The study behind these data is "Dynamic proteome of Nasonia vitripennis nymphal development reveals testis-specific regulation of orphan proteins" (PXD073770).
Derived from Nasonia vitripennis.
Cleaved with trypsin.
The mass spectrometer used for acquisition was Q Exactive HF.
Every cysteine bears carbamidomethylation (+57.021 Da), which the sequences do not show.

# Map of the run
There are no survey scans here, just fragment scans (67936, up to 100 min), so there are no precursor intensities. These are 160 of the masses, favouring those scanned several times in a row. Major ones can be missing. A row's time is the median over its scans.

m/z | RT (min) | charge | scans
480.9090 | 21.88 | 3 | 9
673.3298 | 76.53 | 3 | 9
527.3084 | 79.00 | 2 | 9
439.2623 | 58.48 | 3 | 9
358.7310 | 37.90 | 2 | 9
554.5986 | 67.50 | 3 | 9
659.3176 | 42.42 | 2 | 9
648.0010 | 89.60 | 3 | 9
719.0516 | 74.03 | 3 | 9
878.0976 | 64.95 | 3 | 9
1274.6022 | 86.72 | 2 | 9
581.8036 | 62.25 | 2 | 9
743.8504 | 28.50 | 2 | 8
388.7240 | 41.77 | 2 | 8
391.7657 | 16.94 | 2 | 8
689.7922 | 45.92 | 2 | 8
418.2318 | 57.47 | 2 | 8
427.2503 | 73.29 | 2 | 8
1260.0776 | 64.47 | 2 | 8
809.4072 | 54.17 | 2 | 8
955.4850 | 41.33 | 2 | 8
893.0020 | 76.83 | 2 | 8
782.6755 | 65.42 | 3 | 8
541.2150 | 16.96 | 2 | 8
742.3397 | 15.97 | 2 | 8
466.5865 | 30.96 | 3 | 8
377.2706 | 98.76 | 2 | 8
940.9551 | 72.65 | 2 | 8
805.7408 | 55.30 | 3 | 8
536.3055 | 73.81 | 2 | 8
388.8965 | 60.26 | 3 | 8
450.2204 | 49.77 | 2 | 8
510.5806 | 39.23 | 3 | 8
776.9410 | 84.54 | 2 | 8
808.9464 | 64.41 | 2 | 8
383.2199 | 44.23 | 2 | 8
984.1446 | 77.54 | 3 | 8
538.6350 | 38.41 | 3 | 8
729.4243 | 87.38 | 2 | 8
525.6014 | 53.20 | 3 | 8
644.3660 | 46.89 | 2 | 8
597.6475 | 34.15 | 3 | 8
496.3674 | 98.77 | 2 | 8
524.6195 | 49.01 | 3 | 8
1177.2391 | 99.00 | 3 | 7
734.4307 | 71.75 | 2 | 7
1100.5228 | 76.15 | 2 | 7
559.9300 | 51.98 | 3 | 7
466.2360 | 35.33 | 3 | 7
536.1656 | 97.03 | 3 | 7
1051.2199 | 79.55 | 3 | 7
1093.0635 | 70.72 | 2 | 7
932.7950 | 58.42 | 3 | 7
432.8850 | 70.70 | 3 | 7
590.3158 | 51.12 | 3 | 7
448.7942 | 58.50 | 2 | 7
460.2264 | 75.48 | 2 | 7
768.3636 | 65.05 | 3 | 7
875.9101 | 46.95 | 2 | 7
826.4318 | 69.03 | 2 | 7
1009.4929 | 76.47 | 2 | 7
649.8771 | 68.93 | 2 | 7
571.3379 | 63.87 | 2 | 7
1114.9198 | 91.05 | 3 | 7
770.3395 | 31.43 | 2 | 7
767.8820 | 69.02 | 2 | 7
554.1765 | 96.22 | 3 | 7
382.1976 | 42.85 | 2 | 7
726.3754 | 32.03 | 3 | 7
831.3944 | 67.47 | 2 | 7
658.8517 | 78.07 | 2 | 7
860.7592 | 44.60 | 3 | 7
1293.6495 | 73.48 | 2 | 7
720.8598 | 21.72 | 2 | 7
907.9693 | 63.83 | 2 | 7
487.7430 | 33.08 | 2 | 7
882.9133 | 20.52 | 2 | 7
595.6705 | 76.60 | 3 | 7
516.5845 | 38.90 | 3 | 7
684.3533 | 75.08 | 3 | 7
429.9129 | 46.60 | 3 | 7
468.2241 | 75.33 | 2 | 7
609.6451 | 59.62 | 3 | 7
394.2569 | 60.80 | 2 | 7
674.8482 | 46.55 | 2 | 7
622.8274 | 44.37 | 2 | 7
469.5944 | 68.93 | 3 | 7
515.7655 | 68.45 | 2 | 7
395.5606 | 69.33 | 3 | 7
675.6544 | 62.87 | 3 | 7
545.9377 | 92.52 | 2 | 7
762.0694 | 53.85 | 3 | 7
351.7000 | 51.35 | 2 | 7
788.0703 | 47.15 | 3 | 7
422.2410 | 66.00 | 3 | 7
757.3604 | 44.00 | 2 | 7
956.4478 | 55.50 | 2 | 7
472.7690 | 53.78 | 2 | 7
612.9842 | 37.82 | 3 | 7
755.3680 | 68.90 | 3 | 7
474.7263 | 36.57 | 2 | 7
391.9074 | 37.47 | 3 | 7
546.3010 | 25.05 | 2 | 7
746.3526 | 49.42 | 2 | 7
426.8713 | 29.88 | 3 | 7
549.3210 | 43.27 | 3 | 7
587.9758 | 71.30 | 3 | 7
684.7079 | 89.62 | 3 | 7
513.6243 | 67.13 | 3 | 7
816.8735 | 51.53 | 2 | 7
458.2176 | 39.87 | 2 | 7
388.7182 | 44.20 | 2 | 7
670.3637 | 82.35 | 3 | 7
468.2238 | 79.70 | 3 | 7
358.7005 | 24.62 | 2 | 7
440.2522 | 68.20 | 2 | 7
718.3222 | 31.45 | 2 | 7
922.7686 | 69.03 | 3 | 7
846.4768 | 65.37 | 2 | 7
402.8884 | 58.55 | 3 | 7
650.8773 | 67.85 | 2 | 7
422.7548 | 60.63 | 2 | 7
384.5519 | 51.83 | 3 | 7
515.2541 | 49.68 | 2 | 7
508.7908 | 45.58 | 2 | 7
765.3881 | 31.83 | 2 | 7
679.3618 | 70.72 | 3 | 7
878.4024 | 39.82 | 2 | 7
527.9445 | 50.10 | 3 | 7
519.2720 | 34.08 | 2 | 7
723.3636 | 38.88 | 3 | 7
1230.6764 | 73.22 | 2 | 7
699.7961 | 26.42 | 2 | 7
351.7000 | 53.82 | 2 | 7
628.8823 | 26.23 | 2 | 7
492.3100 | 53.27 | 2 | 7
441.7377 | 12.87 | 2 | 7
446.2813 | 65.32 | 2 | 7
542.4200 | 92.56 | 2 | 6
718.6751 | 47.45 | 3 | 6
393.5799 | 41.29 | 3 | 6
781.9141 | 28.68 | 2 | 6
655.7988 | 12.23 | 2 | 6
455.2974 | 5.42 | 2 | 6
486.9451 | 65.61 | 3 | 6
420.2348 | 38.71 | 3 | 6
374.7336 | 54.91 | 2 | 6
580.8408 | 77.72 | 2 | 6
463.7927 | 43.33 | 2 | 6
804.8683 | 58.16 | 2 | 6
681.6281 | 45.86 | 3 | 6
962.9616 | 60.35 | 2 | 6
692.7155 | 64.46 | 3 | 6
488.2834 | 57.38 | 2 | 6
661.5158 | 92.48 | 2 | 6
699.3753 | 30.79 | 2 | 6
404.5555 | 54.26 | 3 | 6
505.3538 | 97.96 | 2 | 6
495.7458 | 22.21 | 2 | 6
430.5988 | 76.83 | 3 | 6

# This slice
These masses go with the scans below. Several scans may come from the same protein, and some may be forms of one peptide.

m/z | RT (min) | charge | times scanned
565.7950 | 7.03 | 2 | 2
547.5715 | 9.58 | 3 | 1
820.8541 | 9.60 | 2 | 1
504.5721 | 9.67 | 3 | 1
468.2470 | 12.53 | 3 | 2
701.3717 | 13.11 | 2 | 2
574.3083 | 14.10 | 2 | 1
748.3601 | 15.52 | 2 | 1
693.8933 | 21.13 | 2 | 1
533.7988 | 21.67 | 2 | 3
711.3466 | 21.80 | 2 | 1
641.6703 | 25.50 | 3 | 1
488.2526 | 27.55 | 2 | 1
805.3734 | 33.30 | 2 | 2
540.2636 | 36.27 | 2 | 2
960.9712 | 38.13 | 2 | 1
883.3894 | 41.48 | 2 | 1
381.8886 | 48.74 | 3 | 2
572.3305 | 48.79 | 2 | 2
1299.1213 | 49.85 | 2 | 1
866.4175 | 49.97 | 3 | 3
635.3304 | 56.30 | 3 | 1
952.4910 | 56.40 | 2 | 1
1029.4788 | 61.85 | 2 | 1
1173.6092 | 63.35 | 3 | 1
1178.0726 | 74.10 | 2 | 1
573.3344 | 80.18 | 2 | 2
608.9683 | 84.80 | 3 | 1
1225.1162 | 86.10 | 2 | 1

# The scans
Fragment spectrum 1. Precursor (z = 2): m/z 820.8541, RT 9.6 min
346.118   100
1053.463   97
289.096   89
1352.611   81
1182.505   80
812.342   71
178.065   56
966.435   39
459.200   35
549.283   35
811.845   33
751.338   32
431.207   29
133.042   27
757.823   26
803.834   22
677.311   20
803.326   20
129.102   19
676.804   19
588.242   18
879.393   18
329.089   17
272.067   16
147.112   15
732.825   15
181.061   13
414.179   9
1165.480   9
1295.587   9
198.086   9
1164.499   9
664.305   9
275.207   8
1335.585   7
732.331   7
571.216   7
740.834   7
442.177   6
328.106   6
Hits:
1. CQGLESSQSDCNKK [secure]
From: Kinesin-like protein (A0A7M7QYI9)
Peak labels:
346.118   100 = b3
1053.463   97 = y9
289.096   89 = b2
1352.611   81 = y12
1182.505   80 = y10
812.342   71 = prec-NH3^2
178.065   56 = none
966.435   39 = y8
459.200   35 = b4
549.283   35 = y4
811.845   33 = prec-H2O^2
751.338   32 = y6
431.207   29 = a4
133.042   27 = a1
757.823   26 = none
803.834   22 = none
677.311   20 = y12^2 M+1
803.326   20 = none
129.102   19 = y1-H2O
676.804   19 = y12^2
588.242   18 = b5
879.393   18 = y7
329.089   17 = b3-NH3
272.067   16 = b2-NH3
147.112   15 = y1
732.825   15 = none
181.061   13 = none
414.179   9 = none
1165.480   9 = y10-NH3
1295.587   9 = y11
198.086   9 = none
1164.499   9 = y10-H2O
664.305   9 = y5
275.207   8 = y2
1335.585   7 = y12-NH3
732.331   7 = y13-NH3^2
571.216   7 = b5-NH3
740.834   7 = y13^2
442.177   6 = b4-NH3
328.106   6 = b3-H2O

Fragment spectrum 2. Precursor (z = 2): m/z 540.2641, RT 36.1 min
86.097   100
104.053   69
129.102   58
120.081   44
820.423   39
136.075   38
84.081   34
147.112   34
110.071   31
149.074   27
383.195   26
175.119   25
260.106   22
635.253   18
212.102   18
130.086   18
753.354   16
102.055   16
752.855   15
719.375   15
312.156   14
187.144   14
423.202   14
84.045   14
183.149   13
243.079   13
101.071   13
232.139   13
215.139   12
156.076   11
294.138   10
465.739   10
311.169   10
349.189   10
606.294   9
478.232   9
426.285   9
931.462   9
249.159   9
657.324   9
Hits:
1. MQTLQEAMK [secure]
From: Kinesin-like protein (A0A7M7QYI9)
Peak labels:
86.097   100 = imm. L/I
104.053   69 = imm. M
129.102   58 = y1-H2O
120.081   44 = none
820.423   39 = y7
136.075   38 = none
84.081   34 = imm. K-NH3
147.112   34 = y1
110.071   31 = none
149.074   27 = none
383.195   26 = none
175.119   25 = none
260.106   22 = b2
635.253   18 = none
212.102   18 = none
130.086   18 = y1-NH3
753.354   16 = none
102.055   16 = imm. E
752.855   15 = none
719.375   15 = y6
312.156   14 = none
187.144   14 = int TL-CO
423.202   14 = none
84.045   14 = imm. E-H2O
183.149   13 = none
243.079   13 = b2-NH3
101.071   13 = imm. Q
232.139   13 = none
215.139   12 = int TL
156.076   11 = none
294.138   10 = none
465.739   10 = y8-H2O^2
311.169   10 = none
349.189   10 = y3
606.294   9 = y5
478.232   9 = y4
426.285   9 = none
931.462   9 = y8-NH3
249.159   9 = none
657.324   9 = none

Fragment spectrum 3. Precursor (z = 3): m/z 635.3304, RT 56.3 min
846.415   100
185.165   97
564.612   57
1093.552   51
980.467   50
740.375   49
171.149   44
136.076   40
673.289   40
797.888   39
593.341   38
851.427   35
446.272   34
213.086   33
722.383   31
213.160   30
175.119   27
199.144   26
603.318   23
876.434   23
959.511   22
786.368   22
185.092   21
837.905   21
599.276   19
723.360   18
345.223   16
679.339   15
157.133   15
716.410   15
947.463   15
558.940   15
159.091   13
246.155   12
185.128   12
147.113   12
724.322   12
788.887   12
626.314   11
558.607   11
Hits:
1. VLPDSNGKLEEEFTVAR [secure]
From: Kinesin-like protein (A0A7M7QYI9)
Peak labels:
846.415   100 = y15^2
185.165   97 = a2
564.612   57 = y15^3
1093.552   51 = y9
980.467   50 = y8
740.375   49 = y13^2
171.149   44 = none
136.076   40 = none
673.289   40 = none
797.888   39 = y14^2
593.341   38 = y5
851.427   35 = y7
446.272   34 = y4
213.086   33 = int PD
722.383   31 = y6
213.160   30 = b2
175.119   27 = y1
199.144   26 = none
603.318   23 = none
876.434   23 = none
959.511   22 = none
786.368   22 = none
185.092   21 = int PD-CO
837.905   21 = y15-NH3^2
599.276   19 = int PDSNGK
723.360   18 = none
345.223   16 = y3
679.339   15 = none
157.133   15 = none
716.410   15 = none
947.463   15 = none
558.940   15 = none
159.091   13 = none
246.155   12 = y2
185.128   12 = none
147.113   12 = none
724.322   12 = none
788.887   12 = y14-H2O^2
626.314   11 = b6
558.607   11 = none

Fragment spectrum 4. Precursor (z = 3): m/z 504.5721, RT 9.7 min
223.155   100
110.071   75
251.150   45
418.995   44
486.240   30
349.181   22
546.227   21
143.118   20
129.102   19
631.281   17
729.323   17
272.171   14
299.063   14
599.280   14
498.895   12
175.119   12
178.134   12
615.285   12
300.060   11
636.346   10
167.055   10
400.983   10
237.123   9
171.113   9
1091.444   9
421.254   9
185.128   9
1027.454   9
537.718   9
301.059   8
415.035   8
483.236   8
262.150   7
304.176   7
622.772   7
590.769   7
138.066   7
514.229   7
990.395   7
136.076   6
Hits:
1. HIAVTNM[Oxidation]NEHSSR [secure]
From: Kinesin-like protein (A0A7M7QYI9)
Peak labels:
223.155   100 = a2
110.071   75 = imm. H
251.150   45 = b2
418.995   44 = none
486.240   30 = y4
349.181   22 = y3
546.227   21 = y9^2
143.118   20 = int AV-CO
129.102   19 = none
631.281   17 = y11^2
729.323   17 = y6
272.171   14 = none
299.063   14 = none
599.280   14 = y11-CH4SO^2
498.895   12 = prec-NH3^3
175.119   12 = y1
178.134   12 = none
615.285   12 = y5
300.060   11 = none
636.346   10 = b6
167.055   10 = none
400.983   10 = none
237.123   9 = none
171.113   9 = int AV
1091.444   9 = y9
421.254   9 = b4
185.128   9 = int IA
1027.454   9 = y9-CH4SO
537.718   9 = y9-NH3^2
301.059   8 = none
415.035   8 = none
483.236   8 = prec-CH4SO^3
262.150   7 = y2
304.176   7 = b3-H2O
622.772   7 = y11-NH3^2
590.769   7 = none
138.066   7 = none
514.229   7 = y9-CH4SO^2
990.395   7 = y8
136.076   6 = none

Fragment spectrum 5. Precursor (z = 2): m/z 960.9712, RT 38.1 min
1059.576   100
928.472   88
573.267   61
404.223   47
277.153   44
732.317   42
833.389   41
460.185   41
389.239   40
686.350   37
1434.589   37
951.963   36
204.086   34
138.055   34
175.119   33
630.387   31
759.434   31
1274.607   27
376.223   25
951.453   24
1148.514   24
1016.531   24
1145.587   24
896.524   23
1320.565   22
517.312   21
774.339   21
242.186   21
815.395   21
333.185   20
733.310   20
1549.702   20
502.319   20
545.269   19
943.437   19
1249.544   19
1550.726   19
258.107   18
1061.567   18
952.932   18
Hits:
1. LKEQM[Oxidation]EEQEELIASAR with an M+1 precursor [secure]
From: Kinesin-like protein (A0A7M7QYI9)
Peak labels:
1059.576   100 = none
928.472   88 = prec-CH4SO^2
573.267   61 = none
404.223   47 = y4
277.153   44 = none
732.317   42 = none
833.389   41 = none
460.185   41 = none
389.239   40 = none
686.350   37 = none
1434.589   37 = none
951.963   36 = prec-NH3^2
204.086   34 = none
138.055   34 = none
175.119   33 = y1
630.387   31 = y6
759.434   31 = y7
1274.607   27 = y11
376.223   25 = none
951.453   24 = prec-H2O^2
1148.514   24 = none
1016.531   24 = y9
1145.587   24 = y10
896.524   23 = none
1320.565   22 = none
517.312   21 = y5
774.339   21 = none
242.186   21 = b2
815.395   21 = none
333.185   20 = y3
733.310   20 = none
1549.702   20 = y13
502.319   20 = none
545.269   19 = none
943.437   19 = none
1249.544   19 = none
1550.726   19 = none
258.107   18 = none
1061.567   18 = none
952.932   18 = none

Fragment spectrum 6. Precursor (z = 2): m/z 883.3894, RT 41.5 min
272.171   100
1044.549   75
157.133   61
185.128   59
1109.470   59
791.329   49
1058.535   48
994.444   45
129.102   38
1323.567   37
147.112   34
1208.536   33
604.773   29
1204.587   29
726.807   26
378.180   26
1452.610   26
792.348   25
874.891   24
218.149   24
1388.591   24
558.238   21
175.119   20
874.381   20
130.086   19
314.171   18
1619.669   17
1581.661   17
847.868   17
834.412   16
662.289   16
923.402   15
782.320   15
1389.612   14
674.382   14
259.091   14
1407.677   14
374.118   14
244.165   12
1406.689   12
Hits:
1. ALEEDVDAMREECAK [secure]
From: Kinesin-like protein (A0A7M7QYI9)
Peak labels:
272.171   100 = none
1044.549   75 = none
157.133   61 = a2
185.128   59 = b2
1109.470   59 = y9
791.329   49 = y13^2
1058.535   48 = none
994.444   45 = y8
129.102   38 = y1-H2O
1323.567   37 = y11
147.112   34 = y1
1208.536   33 = y10
604.773   29 = y10^2
1204.587   29 = none
726.807   26 = y12^2
378.180   26 = y3
1452.610   26 = y12
792.348   25 = none
874.891   24 = prec-H2O^2 M+1
218.149   24 = y2
1388.591   24 = b12
558.238   21 = b5
175.119   20 = none
874.381   20 = prec-H2O^2
130.086   19 = y1-NH3
314.171   18 = b3
1619.669   17 = b14
1581.661   17 = y13
847.868   17 = y14^2
834.412   16 = none
662.289   16 = y11^2
923.402   15 = y7
782.320   15 = y13-H2O^2
1389.612   14 = none
674.382   14 = none
259.091   14 = int EE
1407.677   14 = none
374.118   14 = int EED
244.165   12 = none
1406.689   12 = none

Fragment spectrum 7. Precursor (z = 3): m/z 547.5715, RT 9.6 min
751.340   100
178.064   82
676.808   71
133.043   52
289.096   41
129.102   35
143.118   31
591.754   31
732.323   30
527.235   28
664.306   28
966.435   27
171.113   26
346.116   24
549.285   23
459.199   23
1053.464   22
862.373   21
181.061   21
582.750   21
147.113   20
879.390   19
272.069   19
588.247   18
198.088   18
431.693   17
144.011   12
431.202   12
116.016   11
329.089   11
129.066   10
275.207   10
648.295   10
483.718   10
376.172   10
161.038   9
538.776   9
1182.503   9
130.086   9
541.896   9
Same neutral mass as scan 1, in a different charge state and at about the same time. The peaks in common include scan 1's y4, y5, y6, y7, y8, y9, y10 and y12^2.
Hits:
1. CQGLESSQSDCNKK [secure]
From: Kinesin-like protein (A0A7M7QYI9)
Peak labels:
751.340   100 = y6
178.064   82 = none
676.808   71 = y12^2
133.043   52 = a1
289.096   41 = b2
129.102   35 = y1-H2O
143.118   31 = int GL-CO
591.754   31 = y10^2
732.323   30 = y13-NH3^2
527.235   28 = y9^2
664.306   28 = y5
966.435   27 = y8
171.113   26 = int GL
346.116   24 = b3
549.285   23 = y4
459.199   23 = b4
1053.464   22 = y9
862.373   21 = y7-NH3
181.061   21 = none
582.750   21 = y10-H2O^2
147.113   20 = y1
879.390   19 = y7
272.069   19 = b2-NH3
588.247   18 = b5
198.088   18 = none
431.693   17 = y7-NH3^2
144.011   12 = none
431.202   12 = y7-H2O^2
116.016   11 = none
329.089   11 = b3-NH3
129.066   10 = none
275.207   10 = y2
648.295   10 = y11^2
483.718   10 = y8^2
376.172   10 = y6^2
161.038   9 = none
538.776   9 = none
1182.503   9 = y10
130.086   9 = y1-NH3
541.896   9 = prec-NH3^3

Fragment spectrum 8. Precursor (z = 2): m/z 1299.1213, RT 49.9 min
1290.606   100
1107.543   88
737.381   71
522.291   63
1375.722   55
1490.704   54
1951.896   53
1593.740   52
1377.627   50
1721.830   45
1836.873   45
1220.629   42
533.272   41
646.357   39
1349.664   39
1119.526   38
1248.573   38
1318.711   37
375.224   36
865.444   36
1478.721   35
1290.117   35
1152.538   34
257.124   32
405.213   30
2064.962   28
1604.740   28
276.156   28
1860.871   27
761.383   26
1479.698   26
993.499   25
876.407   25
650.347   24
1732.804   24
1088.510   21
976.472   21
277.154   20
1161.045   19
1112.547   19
Hits:
1. LYQQLDDKDEEINQQSQFVEK [secure]
From: Kinesin-like protein (A0A7M7QYI9)
Peak labels:
1290.606   100 = prec-NH3^2
1107.543   88 = y9
737.381   71 = y6
522.291   63 = y4
1375.722   55 = none
1490.704   54 = b12
1951.896   53 = y16
1593.740   52 = y13
1377.627   50 = b11
1721.830   45 = y14
1836.873   45 = y15
1220.629   42 = y10
533.272   41 = b4
646.357   39 = b5
1349.664   39 = y11
1119.526   38 = b9
1248.573   38 = b10
1318.711   37 = none
375.224   36 = y3
865.444   36 = y7
1478.721   35 = y12
1290.117   35 = prec-H2O^2
1152.538   34 = b19-H2O^2
257.124   32 = int QQ
405.213   30 = b3
2064.962   28 = y17
1604.740   28 = b13
276.156   28 = y2
1860.871   27 = b15
761.383   26 = b6
1479.698   26 = none
993.499   25 = y8
876.407   25 = b7
650.347   24 = y5
1732.804   24 = b14
1088.510   21 = y18-NH3^2
976.472   21 = y8-NH3
277.154   20 = b2
1161.045   19 = y19^2
1112.547   19 = none

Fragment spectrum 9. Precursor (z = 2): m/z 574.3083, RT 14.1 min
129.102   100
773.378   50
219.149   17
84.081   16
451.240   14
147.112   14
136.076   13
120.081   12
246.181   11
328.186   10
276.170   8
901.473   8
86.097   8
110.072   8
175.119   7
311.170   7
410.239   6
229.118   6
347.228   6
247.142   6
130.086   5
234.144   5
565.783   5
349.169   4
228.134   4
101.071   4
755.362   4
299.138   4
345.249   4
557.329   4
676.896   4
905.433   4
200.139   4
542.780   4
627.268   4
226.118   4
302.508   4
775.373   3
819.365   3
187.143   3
Hits:
1. VFKPNATQDK [probable]
From: Kinesin-like protein (A0A7M7QYI9)
Peak labels:
129.102   100 = y1-H2O
773.378   50 = y7
219.149   17 = a2
84.081   16 = imm. K-NH3
451.240   14 = y8^2
147.112   14 = y1
136.076   13 = none
120.081   12 = imm. F
246.181   11 = none
328.186   10 = none
276.170   8 = none
901.473   8 = y8
86.097   8 = none
110.072   8 = none
175.119   7 = none
311.170   7 = none
410.239   6 = none
229.118   6 = none
347.228   6 = none
247.142   6 = b2
130.086   5 = y1-NH3
234.144   5 = none
565.783   5 = none
349.169   4 = none
228.134   4 = none
101.071   4 = imm. Q
755.362   4 = y7-H2O
299.138   4 = none
345.249   4 = none
557.329   4 = none
676.896   4 = none
905.433   4 = none
200.139   4 = none
542.780   4 = none
627.268   4 = int PNATQD
226.118   4 = none
302.508   4 = none
775.373   3 = none
819.365   3 = none
187.143   3 = none

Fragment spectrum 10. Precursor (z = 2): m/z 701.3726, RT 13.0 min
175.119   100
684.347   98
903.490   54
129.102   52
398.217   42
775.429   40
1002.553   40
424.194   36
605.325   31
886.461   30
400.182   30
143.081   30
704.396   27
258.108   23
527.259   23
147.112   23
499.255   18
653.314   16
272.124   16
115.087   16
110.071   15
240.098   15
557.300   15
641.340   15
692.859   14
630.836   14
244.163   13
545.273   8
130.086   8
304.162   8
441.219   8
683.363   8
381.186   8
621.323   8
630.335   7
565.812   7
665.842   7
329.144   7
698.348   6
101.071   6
Hits:
1. AAEQVQAVSNKEK [secure]
From: Kinesin-like protein (A0A7M7QYI9)
Peak labels:
175.119   100 = none
684.347   98 = none
903.490   54 = y8
129.102   52 = y1-H2O
398.217   42 = none
775.429   40 = y7
1002.553   40 = y9
424.194   36 = none
605.325   31 = y5
886.461   30 = y8-NH3
400.182   30 = b4
143.081   30 = b2
704.396   27 = y6
258.108   23 = int EQ
527.259   23 = none
147.112   23 = y1
499.255   18 = b5
653.314   16 = none
272.124   16 = b3
115.087   16 = a2
110.071   15 = none
240.098   15 = int EQ-H2O
557.300   15 = y10-NH3^2
641.340   15 = none
692.859   14 = prec-NH3^2
630.836   14 = none
244.163   13 = none
545.273   8 = none
130.086   8 = y1-NH3
304.162   8 = none
441.219   8 = none
683.363   8 = none
381.186   8 = none
621.323   8 = y11-H2O^2
630.335   7 = y11^2
565.812   7 = y10^2
665.842   7 = none
329.144   7 = int AEQ
698.348   6 = b7
101.071   6 = imm. Q

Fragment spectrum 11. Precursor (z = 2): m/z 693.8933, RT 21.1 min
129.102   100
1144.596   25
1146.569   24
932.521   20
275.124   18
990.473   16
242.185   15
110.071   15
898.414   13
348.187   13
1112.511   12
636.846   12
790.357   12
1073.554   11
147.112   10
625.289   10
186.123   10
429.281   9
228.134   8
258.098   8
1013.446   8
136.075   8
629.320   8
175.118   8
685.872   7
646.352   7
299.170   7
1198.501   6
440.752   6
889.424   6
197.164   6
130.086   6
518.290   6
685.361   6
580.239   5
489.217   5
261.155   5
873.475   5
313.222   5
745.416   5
Hits:
1. LKAAEQVQAVSNK with an M+1 precursor [secure]
From: Kinesin-like protein (A0A7M7QYI9)
Peak labels:
129.102   100 = y1-H2O
1144.596   25 = y11
1146.569   24 = none
932.521   20 = none
275.124   18 = none
990.473   16 = none
242.185   15 = b2
110.071   15 = none
898.414   13 = none
348.187   13 = y3
1112.511   12 = none
636.846   12 = y12^2
790.357   12 = none
1073.554   11 = y10
147.112   10 = y1
625.289   10 = none
186.123   10 = none
429.281   9 = none
228.134   8 = none
258.098   8 = none
1013.446   8 = none
136.075   8 = none
629.320   8 = y6-NH3
175.118   8 = none
685.872   7 = none
646.352   7 = y6
299.170   7 = int VQA
1198.501   6 = none
440.752   6 = none
889.424   6 = none
197.164   6 = none
130.086   6 = y1-NH3
518.290   6 = y5
685.361   6 = none
580.239   5 = none
489.217   5 = none
261.155   5 = y2
873.475   5 = y8
313.222   5 = b3
745.416   5 = y7

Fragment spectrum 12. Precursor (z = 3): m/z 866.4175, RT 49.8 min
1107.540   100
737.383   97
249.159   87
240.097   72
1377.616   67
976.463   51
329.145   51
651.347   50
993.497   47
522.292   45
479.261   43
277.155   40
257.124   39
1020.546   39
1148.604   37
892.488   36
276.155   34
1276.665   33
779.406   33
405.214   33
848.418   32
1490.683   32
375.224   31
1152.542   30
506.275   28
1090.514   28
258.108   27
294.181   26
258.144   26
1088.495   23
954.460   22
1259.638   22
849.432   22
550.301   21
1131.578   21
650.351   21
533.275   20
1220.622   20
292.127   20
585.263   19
The same neutral mass as scan 8, in a different charge state and at about the same time. Recurring here: scan 8's y2, y3, y4, y5, y6, y8, y9 and y10.
Hits:
1. LYQQLDDKDEEINQQSQFVEK [secure]
From: Kinesin-like protein (A0A7M7QYI9)
Peak labels:
1107.540   100 = y9
737.383   97 = y6
249.159   87 = a2
240.097   72 = none
1377.616   67 = b11
976.463   51 = none
329.145   51 = none
651.347   50 = none
993.497   47 = y8
522.292   45 = y4
479.261   43 = none
277.155   40 = b2
257.124   39 = int QQ
1020.546   39 = none
1148.604   37 = none
892.488   36 = none
276.155   34 = y2
1276.665   33 = none
779.406   33 = none
405.214   33 = b3
848.418   32 = y7-NH3
1490.683   32 = none
375.224   31 = y3
1152.542   30 = b19-H2O^2
506.275   28 = none
1090.514   28 = y9-NH3
258.108   27 = none
294.181   26 = none
258.144   26 = y2-H2O
1088.495   23 = y18-NH3^2
954.460   22 = none
1259.638   22 = none
849.432   22 = none
550.301   21 = none
1131.578   21 = none
650.351   21 = y5
533.275   20 = b4
1220.622   20 = y10
292.127   20 = int YQ
585.263   19 = none

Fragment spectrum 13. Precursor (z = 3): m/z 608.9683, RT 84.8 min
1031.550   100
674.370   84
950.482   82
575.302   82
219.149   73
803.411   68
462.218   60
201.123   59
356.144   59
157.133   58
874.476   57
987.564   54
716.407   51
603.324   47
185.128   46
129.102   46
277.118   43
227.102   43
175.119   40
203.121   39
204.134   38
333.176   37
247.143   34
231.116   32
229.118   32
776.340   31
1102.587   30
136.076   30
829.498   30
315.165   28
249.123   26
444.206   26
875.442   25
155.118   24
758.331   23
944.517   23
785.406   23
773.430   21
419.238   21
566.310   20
Hits:
1. FVSSPEEVFEVIEEGK [secure]
From: Kinesin-like protein (A0A7M7QYI9)
Peak labels:
1031.550   100 = none
674.370   84 = y6
950.482   82 = y8
575.302   82 = y5
219.149   73 = a2
803.411   68 = y7
462.218   60 = y4
201.123   59 = int EV-CO
356.144   59 = int PEE
157.133   58 = none
874.476   57 = none
987.564   54 = none
716.407   51 = none
603.324   47 = none
185.128   46 = none
129.102   46 = y1-H2O
277.118   43 = int FE
227.102   43 = int PE
175.119   40 = none
203.121   39 = none
204.134   38 = y2
333.176   37 = y3
247.143   34 = b2
231.116   32 = none
229.118   32 = int EV
776.340   31 = b7
1102.587   30 = none
136.076   30 = none
829.498   30 = none
315.165   28 = y3-H2O
249.123   26 = int FE-CO
444.206   26 = y4-H2O
875.442   25 = none
155.118   24 = none
758.331   23 = b7-H2O
944.517   23 = none
785.406   23 = y7-H2O
773.430   21 = none
419.238   21 = none
566.310   20 = none
Likely also present: LASDLLEWIR (2+, m/z 608.34): 175.119 (y1), 185.128 (b2), 603.324 (y4), 716.407 (y5), 944.517 (y7), 1031.550 (y8), 1102.587 (y9)

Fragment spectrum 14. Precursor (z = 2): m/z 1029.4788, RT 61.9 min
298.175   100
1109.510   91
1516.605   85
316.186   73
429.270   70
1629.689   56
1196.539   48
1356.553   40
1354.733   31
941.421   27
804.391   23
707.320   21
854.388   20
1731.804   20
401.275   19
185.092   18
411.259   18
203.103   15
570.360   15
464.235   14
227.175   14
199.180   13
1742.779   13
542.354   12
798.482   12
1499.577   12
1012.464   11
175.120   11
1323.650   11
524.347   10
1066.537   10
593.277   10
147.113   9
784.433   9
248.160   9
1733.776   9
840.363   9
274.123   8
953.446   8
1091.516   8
Hits:
1. TTIIICCSPASFNESETK [secure]
From: Kinesin-like protein (A0A7M7QYI9)
Peak labels:
298.175   100 = b3-H2O
1109.510   91 = y10
1516.605   85 = y13
316.186   73 = b3
429.270   70 = b4
1629.689   56 = y14
1196.539   48 = y11
1356.553   40 = none
1354.733   31 = none
941.421   27 = y8
804.391   23 = none
707.320   21 = y6
854.388   20 = y7
1731.804   20 = none
401.275   19 = a4
185.092   18 = b2-H2O
411.259   18 = b4-H2O
203.103   15 = b2
570.360   15 = none
464.235   14 = y4
227.175   14 = int II
199.180   13 = int II-CO
1742.779   13 = y15
542.354   12 = b5
798.482   12 = none
1499.577   12 = y13-NH3
1012.464   11 = y9
175.120   11 = none
1323.650   11 = none
524.347   10 = b5-H2O
1066.537   10 = none
593.277   10 = y5
147.113   9 = y1
784.433   9 = none
248.160   9 = y2
1733.776   9 = none
840.363   9 = none
274.123   8 = int IC
953.446   8 = none
1091.516   8 = none

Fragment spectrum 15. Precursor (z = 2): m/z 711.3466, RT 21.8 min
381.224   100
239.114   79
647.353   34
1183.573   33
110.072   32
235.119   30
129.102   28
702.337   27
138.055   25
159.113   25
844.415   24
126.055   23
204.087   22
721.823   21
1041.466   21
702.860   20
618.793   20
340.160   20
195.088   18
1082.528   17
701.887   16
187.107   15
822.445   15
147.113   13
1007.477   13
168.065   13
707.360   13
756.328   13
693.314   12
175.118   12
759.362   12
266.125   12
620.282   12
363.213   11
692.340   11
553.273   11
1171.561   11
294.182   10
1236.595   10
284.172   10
Hits:
1. THTMEGVIGDPHK [secure]
From: Kinesin-like protein (A0A7M7QYI9)
Peak labels:
381.224   100 = y3
239.114   79 = b2
647.353   34 = none
1183.573   33 = y11
110.072   32 = imm. H
235.119   30 = int PH
129.102   28 = y1-H2O
702.337   27 = prec-H2O^2
138.055   25 = none
159.113   25 = none
844.415   24 = none
126.055   23 = none
204.087   22 = none
721.823   21 = none
1041.466   21 = b10
702.860   20 = none
618.793   20 = none
340.160   20 = b3
195.088   18 = none
1082.528   17 = y10
701.887   16 = none
187.107   15 = none
822.445   15 = y8
147.113   13 = y1
1007.477   13 = none
168.065   13 = none
707.360   13 = none
756.328   13 = b7
693.314   12 = none
175.118   12 = none
759.362   12 = none
266.125   12 = none
620.282   12 = none
363.213   11 = y3-H2O
692.340   11 = none
553.273   11 = y5
1171.561   11 = none
294.182   10 = none
1236.595   10 = none
284.172   10 = y2

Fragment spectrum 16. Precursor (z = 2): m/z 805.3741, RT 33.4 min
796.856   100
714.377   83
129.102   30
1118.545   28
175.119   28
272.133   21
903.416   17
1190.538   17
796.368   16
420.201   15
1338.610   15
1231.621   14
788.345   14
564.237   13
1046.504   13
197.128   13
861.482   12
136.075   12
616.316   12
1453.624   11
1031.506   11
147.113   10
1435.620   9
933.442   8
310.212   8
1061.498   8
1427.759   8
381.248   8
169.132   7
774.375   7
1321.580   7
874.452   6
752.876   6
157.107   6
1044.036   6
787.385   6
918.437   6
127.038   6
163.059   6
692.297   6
Hits:
1. RDYEQLQQEMNR [secure]
From: Kinesin-like protein (A0A7M7QYI9)
Peak labels:
796.856   100 = prec-NH3^2
714.377   83 = none
129.102   30 = none
1118.545   28 = none
175.119   28 = y1
272.133   21 = b2
903.416   17 = none
1190.538   17 = b9
796.368   16 = prec-H2O^2
420.201   15 = y3
1338.610   15 = y10
1231.621   14 = none
788.345   14 = b6-NH3
564.237   13 = b4
1046.504   13 = y8
197.128   13 = none
861.482   12 = none
136.075   12 = imm. Y
616.316   12 = none
1453.624   11 = y11
1031.506   11 = none
147.113   10 = none
1435.620   9 = b11
933.442   8 = b7
310.212   8 = none
1061.498   8 = b8
1427.759   8 = none
381.248   8 = none
169.132   7 = none
774.375   7 = none
1321.580   7 = b10
874.452   6 = none
752.876   6 = none
157.107   6 = y1-H2O
1044.036   6 = none
787.385   6 = none
918.437   6 = y7
127.038   6 = none
163.059   6 = none
692.297   6 = b5

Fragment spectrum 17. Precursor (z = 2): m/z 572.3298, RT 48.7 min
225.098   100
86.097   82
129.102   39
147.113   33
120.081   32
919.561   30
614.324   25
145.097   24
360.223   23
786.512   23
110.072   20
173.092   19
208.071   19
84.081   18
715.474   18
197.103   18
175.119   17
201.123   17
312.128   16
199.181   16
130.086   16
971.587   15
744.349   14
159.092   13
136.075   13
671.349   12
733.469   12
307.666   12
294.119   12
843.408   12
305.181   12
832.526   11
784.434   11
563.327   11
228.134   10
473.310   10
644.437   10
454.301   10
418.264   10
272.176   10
Hits:
1. SHSVFLINVK [secure]
From: Kinesin-like protein (A0A7M7QYI9)
Peak labels:
225.098   100 = b2
86.097   82 = imm. L/I
129.102   39 = y1-H2O
147.113   33 = y1
120.081   32 = imm. F
919.561   30 = y8
614.324   25 = none
145.097   24 = none
360.223   23 = y3
786.512   23 = none
110.072   20 = imm. H
173.092   19 = none
208.071   19 = none
84.081   18 = imm. K-NH3
715.474   18 = none
197.103   18 = a2
175.119   17 = none
201.123   17 = none
312.128   16 = b3
199.181   16 = none
130.086   16 = y1-NH3
971.587   15 = none
744.349   14 = none
159.092   13 = none
136.075   13 = none
671.349   12 = b6
733.469   12 = none
307.666   12 = none
294.119   12 = b3-H2O
843.408   12 = none
305.181   12 = none
832.526   11 = y7
784.434   11 = b7
563.327   11 = prec-H2O^2
228.134   10 = int IN
473.310   10 = y4
644.437   10 = none
454.301   10 = none
418.264   10 = none
272.176   10 = none

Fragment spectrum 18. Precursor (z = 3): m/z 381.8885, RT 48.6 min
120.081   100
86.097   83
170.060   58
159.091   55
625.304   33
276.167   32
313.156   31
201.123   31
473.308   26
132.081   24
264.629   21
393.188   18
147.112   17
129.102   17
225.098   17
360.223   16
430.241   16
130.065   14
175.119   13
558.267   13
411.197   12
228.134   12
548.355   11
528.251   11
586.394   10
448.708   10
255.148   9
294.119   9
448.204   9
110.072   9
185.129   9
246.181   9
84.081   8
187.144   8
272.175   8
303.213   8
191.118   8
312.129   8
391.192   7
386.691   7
Same neutral mass as scan 17, in a different charge state and at about the same time. Recurring here: that scan's b2, b3, y1, y3 and y4.
Hits:
1. SHSVFLINVK [secure]
From: Kinesin-like protein (A0A7M7QYI9)
Peak labels:
120.081   100 = imm. F
86.097   83 = imm. L/I
170.060   58 = none
159.091   55 = none
625.304   33 = none
276.167   32 = none
313.156   31 = none
201.123   31 = none
473.308   26 = y4
132.081   24 = none
264.629   21 = none
393.188   18 = b4-H2O
147.112   17 = y1
129.102   17 = y1-H2O
225.098   17 = b2
360.223   16 = y3
430.241   16 = none
130.065   14 = none
175.119   13 = none
558.267   13 = b5
411.197   12 = b4
228.134   12 = int IN
548.355   11 = none
528.251   11 = none
586.394   10 = y5
448.708   10 = none
255.148   9 = none
294.119   9 = b3-H2O
448.204   9 = none
110.072   9 = imm. H
185.129   9 = none
246.181   9 = y2
84.081   8 = imm. K-NH3
187.144   8 = none
272.175   8 = none
303.213   8 = none
191.118   8 = none
312.129   8 = b3
391.192   7 = none
386.691   7 = none

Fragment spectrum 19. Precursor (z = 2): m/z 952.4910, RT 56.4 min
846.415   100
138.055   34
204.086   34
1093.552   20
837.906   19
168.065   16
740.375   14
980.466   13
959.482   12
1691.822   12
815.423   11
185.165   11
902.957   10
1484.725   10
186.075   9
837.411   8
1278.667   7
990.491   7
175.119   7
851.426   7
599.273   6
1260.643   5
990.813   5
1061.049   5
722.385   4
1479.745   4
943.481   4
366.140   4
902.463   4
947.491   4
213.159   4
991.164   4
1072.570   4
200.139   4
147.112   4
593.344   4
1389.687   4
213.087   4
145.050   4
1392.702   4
Same neutral mass as scan 3, in a different charge state and at about the same time. The peaks in common include scan 3's y1, y5, y6, y7, y8, y9, y13^2 and y15^2.
Hits:
1. VLPDSNGKLEEEFTVAR [secure]
From: Kinesin-like protein (A0A7M7QYI9)
Peak labels:
846.415   100 = y15^2
138.055   34 = none
204.086   34 = none
1093.552   20 = y9
837.906   19 = y15-NH3^2
168.065   16 = none
740.375   14 = y13^2
980.466   13 = y8
959.482   12 = none
1691.822   12 = y15
815.423   11 = none
185.165   11 = a2
902.957   10 = y16^2
1484.725   10 = none
186.075   9 = none
837.411   8 = y15-H2O^2
1278.667   7 = y11
990.491   7 = none
175.119   7 = y1
851.426   7 = y7
599.273   6 = none
1260.643   5 = none
990.813   5 = none
1061.049   5 = none
722.385   4 = y6
1479.745   4 = y13
943.481   4 = prec-H2O^2
366.140   4 = none
902.463   4 = none
947.491   4 = none
213.159   4 = b2
991.164   4 = none
1072.570   4 = none
200.139   4 = none
147.112   4 = none
593.344   4 = y5
1389.687   4 = none
213.087   4 = int PD
145.050   4 = none
1392.702   4 = y12

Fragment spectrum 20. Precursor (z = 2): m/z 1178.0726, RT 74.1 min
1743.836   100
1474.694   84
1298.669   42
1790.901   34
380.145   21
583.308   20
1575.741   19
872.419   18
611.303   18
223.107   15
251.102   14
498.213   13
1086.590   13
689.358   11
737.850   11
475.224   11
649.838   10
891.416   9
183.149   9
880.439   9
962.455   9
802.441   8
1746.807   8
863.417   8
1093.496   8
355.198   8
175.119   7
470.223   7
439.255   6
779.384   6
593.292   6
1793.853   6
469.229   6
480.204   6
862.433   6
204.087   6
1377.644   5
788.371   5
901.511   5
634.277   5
Hits:
1. LDDGPIPATPGGGLMAGSLSNEER with an M+1 precursor [probable]
From: Kinesin-like protein (A0A7M7QYI9)
Peak labels:
1743.836   100 = y18
1474.694   84 = y15
1298.669   42 = none
1790.901   34 = none
380.145   21 = none
583.308   20 = a6
1575.741   19 = y16
872.419   18 = y18^2
611.303   18 = b6
223.107   15 = none
251.102   14 = none
498.213   13 = b5
1086.590   13 = none
689.358   11 = none
737.850   11 = y15^2
475.224   11 = none
649.838   10 = none
891.416   9 = y8
183.149   9 = none
880.439   9 = b9
962.455   9 = y9
802.441   8 = none
1746.807   8 = none
863.417   8 = y18-H2O^2
1093.496   8 = y10
355.198   8 = none
175.119   7 = y1
470.223   7 = a5
439.255   6 = none
779.384   6 = b8
593.292   6 = b6-H2O
1793.853   6 = none
469.229   6 = none
480.204   6 = b5-H2O
862.433   6 = b9-H2O
204.087   6 = none
1377.644   5 = y14
788.371   5 = y16^2
901.511   5 = none
634.277   5 = y5

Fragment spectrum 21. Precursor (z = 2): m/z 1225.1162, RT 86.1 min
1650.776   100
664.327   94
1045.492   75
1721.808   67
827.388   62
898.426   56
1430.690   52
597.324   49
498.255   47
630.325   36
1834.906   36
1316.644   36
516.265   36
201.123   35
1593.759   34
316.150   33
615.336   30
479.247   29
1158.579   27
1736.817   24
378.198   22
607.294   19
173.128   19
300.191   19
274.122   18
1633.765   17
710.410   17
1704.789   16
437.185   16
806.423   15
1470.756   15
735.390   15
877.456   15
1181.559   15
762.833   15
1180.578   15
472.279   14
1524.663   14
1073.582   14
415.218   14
Hits:
1. SIVTDVLAGYNGTIFAYGQTSSGK [secure]
From: Kinesin-like protein (A0A7M7QYI9)
Peak labels:
1650.776   100 = y16
664.327   94 = y7
1045.492   75 = y10
1721.808   67 = y17
827.388   62 = y8
898.426   56 = y9
1430.690   52 = y14
597.324   49 = b6-H2O
498.255   47 = b5-H2O
630.325   36 = none
1834.906   36 = y18
1316.644   36 = y13
516.265   36 = b5
201.123   35 = b2
1593.759   34 = y15
316.150   33 = int VTD
615.336   30 = b6
479.247   29 = y5
1158.579   27 = y11
1736.817   24 = none
378.198   22 = y4
607.294   19 = none
173.128   19 = a2
300.191   19 = b3
274.122   18 = none
1633.765   17 = y16-NH3
710.410   17 = b7-H2O
1704.789   16 = y17-NH3
437.185   16 = none
806.423   15 = none
1470.756   15 = none
735.390   15 = none
877.456   15 = none
1181.559   15 = none
762.833   15 = none
1180.578   15 = none
472.279   14 = none
1524.663   14 = none
1073.582   14 = none
415.218   14 = int VTDV

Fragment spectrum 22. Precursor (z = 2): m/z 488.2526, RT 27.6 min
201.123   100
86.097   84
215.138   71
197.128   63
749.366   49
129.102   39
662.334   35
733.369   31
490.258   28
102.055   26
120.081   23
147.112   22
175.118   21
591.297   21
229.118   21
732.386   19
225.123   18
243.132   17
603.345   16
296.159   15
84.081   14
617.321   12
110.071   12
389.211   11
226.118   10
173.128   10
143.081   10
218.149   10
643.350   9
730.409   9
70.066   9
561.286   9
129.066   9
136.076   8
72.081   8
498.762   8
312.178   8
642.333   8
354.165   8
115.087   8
Hits:
1. EIAAEDSIK [secure]
From: Kinesin-like protein (A0A7M7QYI9)
Peak labels:
201.123   100 = none
86.097   84 = imm. L/I
215.138   71 = a2
197.128   63 = none
749.366   49 = none
129.102   39 = y1-H2O
662.334   35 = y6
733.369   31 = y7
490.258   28 = none
102.055   26 = a1
120.081   23 = none
147.112   22 = y1
175.118   21 = none
591.297   21 = y5
229.118   21 = none
732.386   19 = none
225.123   18 = b2-H2O
243.132   17 = b2
603.345   16 = none
296.159   15 = b3-H2O
84.081   14 = imm. K-NH3
617.321   12 = none
110.071   12 = none
389.211   11 = none
226.118   10 = none
173.128   10 = none
143.081   10 = none
218.149   10 = none
643.350   9 = none
730.409   9 = none
70.066   9 = none
561.286   9 = none
129.066   9 = none
136.076   8 = none
72.081   8 = none
498.762   8 = none
312.178   8 = none
642.333   8 = none
354.165   8 = none
115.087   8 = none

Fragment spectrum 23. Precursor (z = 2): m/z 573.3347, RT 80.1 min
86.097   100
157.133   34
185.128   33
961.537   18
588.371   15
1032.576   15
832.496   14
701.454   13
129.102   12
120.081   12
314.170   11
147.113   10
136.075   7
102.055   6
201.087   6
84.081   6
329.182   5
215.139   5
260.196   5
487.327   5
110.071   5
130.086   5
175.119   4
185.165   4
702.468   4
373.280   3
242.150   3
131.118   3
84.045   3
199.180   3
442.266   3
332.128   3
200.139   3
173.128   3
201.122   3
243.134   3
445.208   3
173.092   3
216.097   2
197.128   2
Hits:
1. IAEMLTNLLK [secure]
From: Kinesin-like protein (A0A7M7QYI9)
Peak labels:
86.097   100 = imm. L/I
157.133   34 = a2
185.128   33 = b2
961.537   18 = y8
588.371   15 = y5
1032.576   15 = y9
832.496   14 = y7
701.454   13 = y6
129.102   12 = y1-H2O
120.081   12 = none
314.170   11 = b3
147.113   10 = y1
136.075   7 = none
102.055   6 = imm. E
201.087   6 = int AE
84.081   6 = imm. K-NH3
329.182   5 = int LTN
215.139   5 = int LT
260.196   5 = y2
487.327   5 = y4
110.071   5 = none
130.086   5 = y1-NH3
175.119   4 = none
185.165   4 = none
702.468   4 = none
373.280   3 = y3
242.150   3 = none
131.118   3 = none
84.045   3 = imm. E-H2O
199.180   3 = none
442.266   3 = int LTNL
332.128   3 = int AEM
200.139   3 = none
173.128   3 = none
201.122   3 = none
243.134   3 = none
445.208   3 = b4
173.092   3 = int AE-CO
216.097   2 = int TN
197.128   2 = int LT-H2O

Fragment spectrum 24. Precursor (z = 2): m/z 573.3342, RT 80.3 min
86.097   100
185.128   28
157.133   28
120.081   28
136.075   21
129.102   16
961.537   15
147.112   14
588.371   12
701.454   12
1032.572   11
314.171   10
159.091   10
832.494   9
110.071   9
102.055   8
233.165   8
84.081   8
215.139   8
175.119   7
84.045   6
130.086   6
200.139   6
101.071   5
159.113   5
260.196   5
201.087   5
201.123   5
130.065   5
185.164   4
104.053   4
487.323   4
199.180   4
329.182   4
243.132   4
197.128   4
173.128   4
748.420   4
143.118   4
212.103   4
The same precursor as scan 23 and at about the same time. Shared peaks include that scan's y1, y2, y4, y5, y6, y7, y8 and y9.
Hits:
1. IAEMLTNLLK [secure]
From: Kinesin-like protein (A0A7M7QYI9)
Peak labels:
86.097   100 = imm. L/I
185.128   28 = b2
157.133   28 = a2
120.081   28 = none
136.075   21 = none
129.102   16 = y1-H2O
961.537   15 = y8
147.112   14 = y1
588.371   12 = y5
701.454   12 = y6
1032.572   11 = y9
314.171   10 = b3
159.091   10 = none
832.494   9 = y7
110.071   9 = none
102.055   8 = imm. E
233.165   8 = none
84.081   8 = imm. K-NH3
215.139   8 = int LT
175.119   7 = none
84.045   6 = imm. E-H2O
130.086   6 = y1-NH3
200.139   6 = none
101.071   5 = none
159.113   5 = none
260.196   5 = y2
201.087   5 = int AE
201.123   5 = none
130.065   5 = none
185.164   4 = none
104.053   4 = imm. M
487.323   4 = y4
199.180   4 = none
329.182   4 = int LTN
243.132   4 = none
197.128   4 = int LT-H2O
173.128   4 = none
748.420   4 = none
143.118   4 = none
212.103   4 = none

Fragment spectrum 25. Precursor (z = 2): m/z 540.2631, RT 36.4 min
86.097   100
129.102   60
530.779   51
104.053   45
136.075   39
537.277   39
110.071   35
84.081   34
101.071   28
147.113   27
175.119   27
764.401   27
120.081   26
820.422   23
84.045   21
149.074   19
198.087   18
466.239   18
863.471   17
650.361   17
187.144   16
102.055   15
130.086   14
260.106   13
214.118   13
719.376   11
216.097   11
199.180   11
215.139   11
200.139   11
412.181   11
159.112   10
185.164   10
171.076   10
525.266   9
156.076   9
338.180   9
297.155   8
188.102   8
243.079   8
Same precursor as scan 2 and at about the same time. The peaks in common include scan 2's b2, y1, y6 and y7.
Hits:
1. MQTLQEAMK [probable]
From: Kinesin-like protein (A0A7M7QYI9)
Peak labels:
86.097   100 = imm. L/I
129.102   60 = y1-H2O
530.779   51 = none
104.053   45 = imm. M
136.075   39 = none
537.277   39 = none
110.071   35 = none
84.081   34 = imm. K-NH3
101.071   28 = imm. Q
147.113   27 = y1
175.119   27 = none
764.401   27 = none
120.081   26 = none
820.422   23 = y7
84.045   21 = imm. E-H2O
149.074   19 = none
198.087   18 = none
466.239   18 = y8-NH3^2
863.471   17 = none
650.361   17 = none
187.144   16 = none
102.055   15 = imm. E
130.086   14 = y1-NH3
260.106   13 = b2
214.118   13 = none
719.376   11 = y6
216.097   11 = none
199.180   11 = none
215.139   11 = none
200.139   11 = none
412.181   11 = none
159.112   10 = none
185.164   10 = none
171.076   10 = none
525.266   9 = none
156.076   9 = none
338.180   9 = none
297.155   8 = none
188.102   8 = none
243.079   8 = b2-NH3
Likely also present: QSVNLAQYR (2+, m/z 539.79): 175.119 (y1), 216.097 (b2), 338.180 (y2), 537.277 (y4), 650.361 (y5), 764.401 (y6), 863.471 (y7)

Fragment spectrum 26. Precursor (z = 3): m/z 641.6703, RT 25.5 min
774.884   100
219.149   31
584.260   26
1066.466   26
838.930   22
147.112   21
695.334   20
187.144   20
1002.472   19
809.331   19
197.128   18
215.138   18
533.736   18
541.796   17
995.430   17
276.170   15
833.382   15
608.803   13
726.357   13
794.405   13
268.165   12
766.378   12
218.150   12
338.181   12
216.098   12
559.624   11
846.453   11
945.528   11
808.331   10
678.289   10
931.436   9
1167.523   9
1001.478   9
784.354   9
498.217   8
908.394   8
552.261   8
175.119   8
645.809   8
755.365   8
Hits:
1. VFKPNATQDKVYNEAAK [probable]
From: Kinesin-like protein (A0A7M7QYI9)
Peak labels:
774.884   100 = y14^2
219.149   31 = a2
584.260   26 = none
1066.466   26 = none
838.930   22 = y15^2
147.112   21 = y1
695.334   20 = y6
187.144   20 = none
1002.472   19 = none
809.331   19 = none
197.128   18 = none
215.138   18 = none
533.736   18 = none
541.796   17 = none
995.430   17 = none
276.170   15 = none
833.382   15 = none
608.803   13 = none
726.357   13 = y13^2
794.405   13 = y7
268.165   12 = none
766.378   12 = y14-NH3^2
218.150   12 = y2
338.181   12 = none
216.098   12 = none
559.624   11 = y15^3
846.453   11 = none
945.528   11 = none
808.331   10 = none
678.289   10 = none
931.436   9 = none
1167.523   9 = none
1001.478   9 = none
784.354   9 = none
498.217   8 = none
908.394   8 = none
552.261   8 = none
175.119   8 = none
645.809   8 = none
755.365   8 = none

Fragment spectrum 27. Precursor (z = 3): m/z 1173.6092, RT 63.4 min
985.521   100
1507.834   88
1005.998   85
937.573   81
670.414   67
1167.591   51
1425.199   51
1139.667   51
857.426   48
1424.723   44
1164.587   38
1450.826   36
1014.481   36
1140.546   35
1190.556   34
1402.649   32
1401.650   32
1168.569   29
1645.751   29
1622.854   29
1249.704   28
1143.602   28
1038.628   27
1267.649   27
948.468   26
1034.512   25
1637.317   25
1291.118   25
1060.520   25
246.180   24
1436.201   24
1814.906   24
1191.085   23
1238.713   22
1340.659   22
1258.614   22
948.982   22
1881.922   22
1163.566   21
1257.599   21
Hits:
1. WRQGETVKPEEQVSLQDGPDVTTPVAPVVEVK with an M+1 precursor [probable]
From: Kinesin-like protein (A0A7M7QYI9)
Peak labels:
985.521   100 = b8
1507.834   88 = y15
1005.998   85 = b17^2
937.573   81 = y9
670.414   67 = y6
1167.591   51 = prec-NH3^3
1425.199   51 = none
1139.667   51 = y11
857.426   48 = b7
1424.723   44 = b26^2
1164.587   38 = none
1450.826   36 = y14
1014.481   36 = none
1140.546   35 = b20^2
1190.556   34 = none
1402.649   32 = none
1401.650   32 = none
1168.569   29 = none
1645.751   29 = none
1622.854   29 = y16
1249.704   28 = none
1143.602   28 = none
1038.628   27 = y10
1267.649   27 = none
948.468   26 = b16^2
1034.512   25 = b18^2
1637.317   25 = none
1291.118   25 = b23^2
1060.520   25 = none
246.180   24 = y2
1436.201   24 = none
1814.906   24 = none
1191.085   23 = none
1238.713   22 = none
1340.659   22 = b11
1258.614   22 = none
948.982   22 = none
1881.922   22 = none
1163.566   21 = none
1257.599   21 = none

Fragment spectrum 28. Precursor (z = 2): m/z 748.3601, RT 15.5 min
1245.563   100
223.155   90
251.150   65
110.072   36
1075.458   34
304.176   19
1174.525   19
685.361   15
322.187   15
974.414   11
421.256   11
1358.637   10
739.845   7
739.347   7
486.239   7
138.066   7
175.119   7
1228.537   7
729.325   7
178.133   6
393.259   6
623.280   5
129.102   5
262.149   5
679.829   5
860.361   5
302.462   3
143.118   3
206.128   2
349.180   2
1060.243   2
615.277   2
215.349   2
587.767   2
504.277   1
Relative to scan 4, the neutral mass is about 15.99 Da lighter. Recurring here: that scan's b2, b4, y1, y2, y3, y4, y5 and y6. Shifted by that mass, divided by the ion's charge: that scan's y8 to 974.414, y9 to 1075.458, y11^2 to 623.280.
Hits:
1. HIAVTNMNEHSSR [secure]
From: Kinesin-like protein (A0A7M7QYI9)
Peak labels:
1245.563   100 = y11
223.155   90 = a2
251.150   65 = b2
110.072   36 = imm. H
1075.458   34 = y9
304.176   19 = b3-H2O
1174.525   19 = y10
685.361   15 = none
322.187   15 = b3
974.414   11 = y8
421.256   11 = b4
1358.637   10 = y12
739.845   7 = prec-NH3^2
739.347   7 = prec-H2O^2
486.239   7 = y4
138.066   7 = none
175.119   7 = y1
1228.537   7 = y11-NH3
729.325   7 = y6
178.133   6 = none
393.259   6 = a4
623.280   5 = y11^2
129.102   5 = none
262.149   5 = y2
679.829   5 = y12^2
860.361   5 = y7
302.462   3 = none
143.118   3 = none
206.128   2 = none
349.180   2 = y3
1060.243   2 = none
615.277   2 = y5
215.349   2 = none
587.767   2 = y10^2
504.277   1 = none

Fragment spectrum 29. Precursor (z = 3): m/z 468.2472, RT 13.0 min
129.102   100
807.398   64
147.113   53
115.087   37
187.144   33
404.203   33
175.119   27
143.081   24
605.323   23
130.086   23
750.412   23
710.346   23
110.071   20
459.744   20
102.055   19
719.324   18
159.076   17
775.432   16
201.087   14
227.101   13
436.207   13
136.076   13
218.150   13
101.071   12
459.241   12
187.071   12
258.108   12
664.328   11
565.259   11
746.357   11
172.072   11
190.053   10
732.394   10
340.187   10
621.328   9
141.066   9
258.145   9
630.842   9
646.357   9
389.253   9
Hits:
1. AAEQVQAVSNKEK with an M+1 precursor [uncertain]
2. AAEQ[Deamidated]VQAVSNKEK [outside chance]
3. AAEQVQ[Deamidated]AVSNKEK [outside chance]
Deamidation and a 13C precursor both add about 1 Da.
From: Kinesin-like protein (A0A7M7QYI9), if the peptide is right
Peak labels, taking the likeliest candidate:
129.102   100 = y1-H2O
807.398   64 = none
147.113   53 = y1
115.087   37 = a2
187.144   33 = none
404.203   33 = none
175.119   27 = none
143.081   24 = b2
605.323   23 = y5
130.086   23 = y1-NH3
750.412   23 = none
710.346   23 = none
110.071   20 = none
459.744   20 = none
102.055   19 = imm. E
719.324   18 = none
159.076   17 = none
775.432   16 = y7
201.087   14 = none
227.101   13 = none
436.207   13 = none
136.076   13 = none
218.150   13 = none
101.071   12 = imm. Q
459.241   12 = none
187.071   12 = none
258.108   12 = none
664.328   11 = none
565.259   11 = none
746.357   11 = none
172.072   11 = none
190.053   10 = none
732.394   10 = none
340.187   10 = none
621.328   9 = y11-H2O^2
141.066   9 = none
258.145   9 = y2-H2O
630.842   9 = none
646.357   9 = none
389.253   9 = none

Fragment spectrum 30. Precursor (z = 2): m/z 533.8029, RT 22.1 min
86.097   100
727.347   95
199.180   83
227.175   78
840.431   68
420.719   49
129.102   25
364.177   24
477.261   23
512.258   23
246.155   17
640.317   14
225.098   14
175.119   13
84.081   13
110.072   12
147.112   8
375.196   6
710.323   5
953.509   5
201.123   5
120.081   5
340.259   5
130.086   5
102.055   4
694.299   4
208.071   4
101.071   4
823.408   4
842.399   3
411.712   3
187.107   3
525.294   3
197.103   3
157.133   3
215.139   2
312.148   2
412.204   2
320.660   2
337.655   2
Hits:
1. LLISQHEAR [secure]
From: Kinesin-like protein (A0A7M7QYI9)
Peak labels:
86.097   100 = imm. L/I
727.347   95 = y6
199.180   83 = a2
227.175   78 = b2
840.431   68 = y7
420.719   49 = y7^2
129.102   25 = none
364.177   24 = y6^2
477.261   23 = y8^2
512.258   23 = y4
246.155   17 = y2
640.317   14 = y5
225.098   14 = none
175.119   13 = y1
84.081   13 = none
110.072   12 = imm. H
147.112   8 = none
375.196   6 = y3
710.323   5 = y6-NH3
953.509   5 = y8
201.123   5 = int IS
120.081   5 = none
340.259   5 = b3
130.086   5 = none
102.055   4 = imm. E
694.299   4 = none
208.071   4 = none
101.071   4 = imm. Q
823.408   4 = y7-NH3
842.399   3 = none
411.712   3 = y7-H2O^2
187.107   3 = none
525.294   3 = prec-NH3^2
197.103   3 = none
157.133   3 = none
215.139   2 = none
312.148   2 = y5-NH3^2
412.204   2 = y7-NH3^2
320.660   2 = y5^2
337.655   2 = none

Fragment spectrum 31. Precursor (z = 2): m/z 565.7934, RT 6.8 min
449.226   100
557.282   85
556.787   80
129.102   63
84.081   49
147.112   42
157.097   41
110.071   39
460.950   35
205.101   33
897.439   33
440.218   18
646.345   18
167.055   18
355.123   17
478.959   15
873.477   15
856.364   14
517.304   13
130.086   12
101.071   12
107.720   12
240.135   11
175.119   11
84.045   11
Hits:
1. QENLENQKK [probable]
From: Kinesin-like protein (A0A7M7QYI9)
Peak labels:
449.226   100 = none
557.282   85 = prec-NH3^2
556.787   80 = prec-H2O^2
129.102   63 = y1-H2O
84.081   49 = imm. K-NH3
147.112   42 = y1
157.097   41 = none
110.071   39 = none
460.950   35 = none
205.101   33 = none
897.439   33 = none
440.218   18 = none
646.345   18 = y5
167.055   18 = none
355.123   17 = b3-NH3
478.959   15 = none
873.477   15 = y7
856.364   14 = b7
517.304   13 = y4
130.086   12 = y1-NH3
101.071   12 = a1
107.720   12 = none
240.135   11 = none
175.119   11 = none
84.045   11 = imm. E-H2O

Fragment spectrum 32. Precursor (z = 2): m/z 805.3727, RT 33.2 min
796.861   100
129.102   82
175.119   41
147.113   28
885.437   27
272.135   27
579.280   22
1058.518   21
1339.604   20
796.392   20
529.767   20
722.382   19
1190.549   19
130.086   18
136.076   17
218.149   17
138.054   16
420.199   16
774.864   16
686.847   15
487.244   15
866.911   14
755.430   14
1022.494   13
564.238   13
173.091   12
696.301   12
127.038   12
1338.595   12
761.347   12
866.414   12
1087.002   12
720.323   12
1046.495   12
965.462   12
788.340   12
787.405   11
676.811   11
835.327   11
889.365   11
The same precursor as scan 16 and at about the same time. The peaks in common include that scan's b2, b4, b9, y1, y3, y8 and y10.
Hits:
1. RDYEQLQQEMNR [probable]
From: Kinesin-like protein (A0A7M7QYI9)
Peak labels:
796.861   100 = prec-NH3^2
129.102   82 = none
175.119   41 = y1
147.113   28 = none
885.437   27 = none
272.135   27 = b2
579.280   22 = y9-H2O^2
1058.518   21 = none
1339.604   20 = none
796.392   20 = none
529.767   20 = none
722.382   19 = none
1190.549   19 = b9
130.086   18 = none
136.076   17 = imm. Y
218.149   17 = none
138.054   16 = none
420.199   16 = y3
774.864   16 = none
686.847   15 = none
487.244   15 = none
866.911   14 = none
755.430   14 = none
1022.494   13 = none
564.238   13 = b4
173.091   12 = none
696.301   12 = none
127.038   12 = none
1338.595   12 = y10
761.347   12 = none
866.414   12 = none
1087.002   12 = none
720.323   12 = none
1046.495   12 = y8
965.462   12 = none
788.340   12 = y6-NH3
787.405   11 = none
676.811   11 = none
835.327   11 = none
889.365   11 = none

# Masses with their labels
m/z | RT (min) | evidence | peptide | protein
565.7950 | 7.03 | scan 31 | QENLENQKK | Kinesin-like protein (A0A7M7QYI9)
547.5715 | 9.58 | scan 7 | CQGLESSQSDCNKK | Kinesin-like protein (A0A7M7QYI9)
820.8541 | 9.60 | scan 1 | CQGLESSQSDCNKK | Kinesin-like protein (A0A7M7QYI9)
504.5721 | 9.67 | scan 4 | HIAVTNM[Oxidation]NEHSSR | Kinesin-like protein (A0A7M7QYI9)
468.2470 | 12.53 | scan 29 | AAEQVQAVSNKEK with an M+1 precursor (uncertain) | Kinesin-like protein (A0A7M7QYI9), if the peptide is right
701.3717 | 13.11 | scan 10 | AAEQVQAVSNKEK | Kinesin-like protein (A0A7M7QYI9)
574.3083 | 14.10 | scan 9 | VFKPNATQDK | Kinesin-like protein (A0A7M7QYI9)
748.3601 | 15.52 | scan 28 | HIAVTNMNEHSSR | Kinesin-like protein (A0A7M7QYI9)
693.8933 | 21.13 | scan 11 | LKAAEQVQAVSNK with an M+1 precursor | Kinesin-like protein (A0A7M7QYI9)
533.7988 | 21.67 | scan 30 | LLISQHEAR | Kinesin-like protein (A0A7M7QYI9)
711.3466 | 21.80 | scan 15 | THTMEGVIGDPHK | Kinesin-like protein (A0A7M7QYI9)
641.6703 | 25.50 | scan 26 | VFKPNATQDKVYNEAAK | Kinesin-like protein (A0A7M7QYI9)
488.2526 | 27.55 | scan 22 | EIAAEDSIK | Kinesin-like protein (A0A7M7QYI9)
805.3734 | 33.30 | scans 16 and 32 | RDYEQLQQEMNR | Kinesin-like protein (A0A7M7QYI9)
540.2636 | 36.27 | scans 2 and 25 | MQTLQEAMK | Kinesin-like protein (A0A7M7QYI9)
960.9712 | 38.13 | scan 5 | LKEQM[Oxidation]EEQEELIASAR with an M+1 precursor | Kinesin-like protein (A0A7M7QYI9)
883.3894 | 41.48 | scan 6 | ALEEDVDAMREECAK | Kinesin-like protein (A0A7M7QYI9)
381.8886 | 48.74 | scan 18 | SHSVFLINVK | Kinesin-like protein (A0A7M7QYI9)
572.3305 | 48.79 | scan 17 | SHSVFLINVK | Kinesin-like protein (A0A7M7QYI9)
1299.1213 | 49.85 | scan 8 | LYQQLDDKDEEINQQSQFVEK | Kinesin-like protein (A0A7M7QYI9)
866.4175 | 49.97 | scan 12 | LYQQLDDKDEEINQQSQFVEK | Kinesin-like protein (A0A7M7QYI9)
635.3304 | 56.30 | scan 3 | VLPDSNGKLEEEFTVAR | Kinesin-like protein (A0A7M7QYI9)
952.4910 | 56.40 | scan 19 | VLPDSNGKLEEEFTVAR | Kinesin-like protein (A0A7M7QYI9)
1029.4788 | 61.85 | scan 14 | TTIIICCSPASFNESETK | Kinesin-like protein (A0A7M7QYI9)
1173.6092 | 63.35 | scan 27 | WRQGETVKPEEQVSLQDGPDVTTPVAPVVEVK with an M+1 precursor | Kinesin-like protein (A0A7M7QYI9)
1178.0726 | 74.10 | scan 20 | LDDGPIPATPGGGLMAGSLSNEER with an M+1 precursor | Kinesin-like protein (A0A7M7QYI9)
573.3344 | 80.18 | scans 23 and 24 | IAEMLTNLLK | Kinesin-like protein (A0A7M7QYI9)
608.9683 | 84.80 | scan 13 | FVSSPEEVFEVIEEGK | Kinesin-like protein (A0A7M7QYI9)
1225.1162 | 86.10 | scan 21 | SIVTDVLAGYNGTIFAYGQTSSGK | Kinesin-like protein (A0A7M7QYI9)

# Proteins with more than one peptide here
- Scans 1, 2, 3, 4, 5, 6, 7, 8, 9, 10, 11, 12, 13, 14, 15, 16, 17, 18, 19, 20, 21, 22, 23, 24, 25, 26, 27, 28, 30, 31 and 32: 23 peptides of Kinesin-like protein (A0A7M7QYI9). These scans cover residues 10-18, 62-115, 183-198, 202-233, 308-325, 380-435, 445-493, 568-577, 594-610, 627-640, 653-670 and 678-707 of its 990 residues. Scan 29 may belong here too.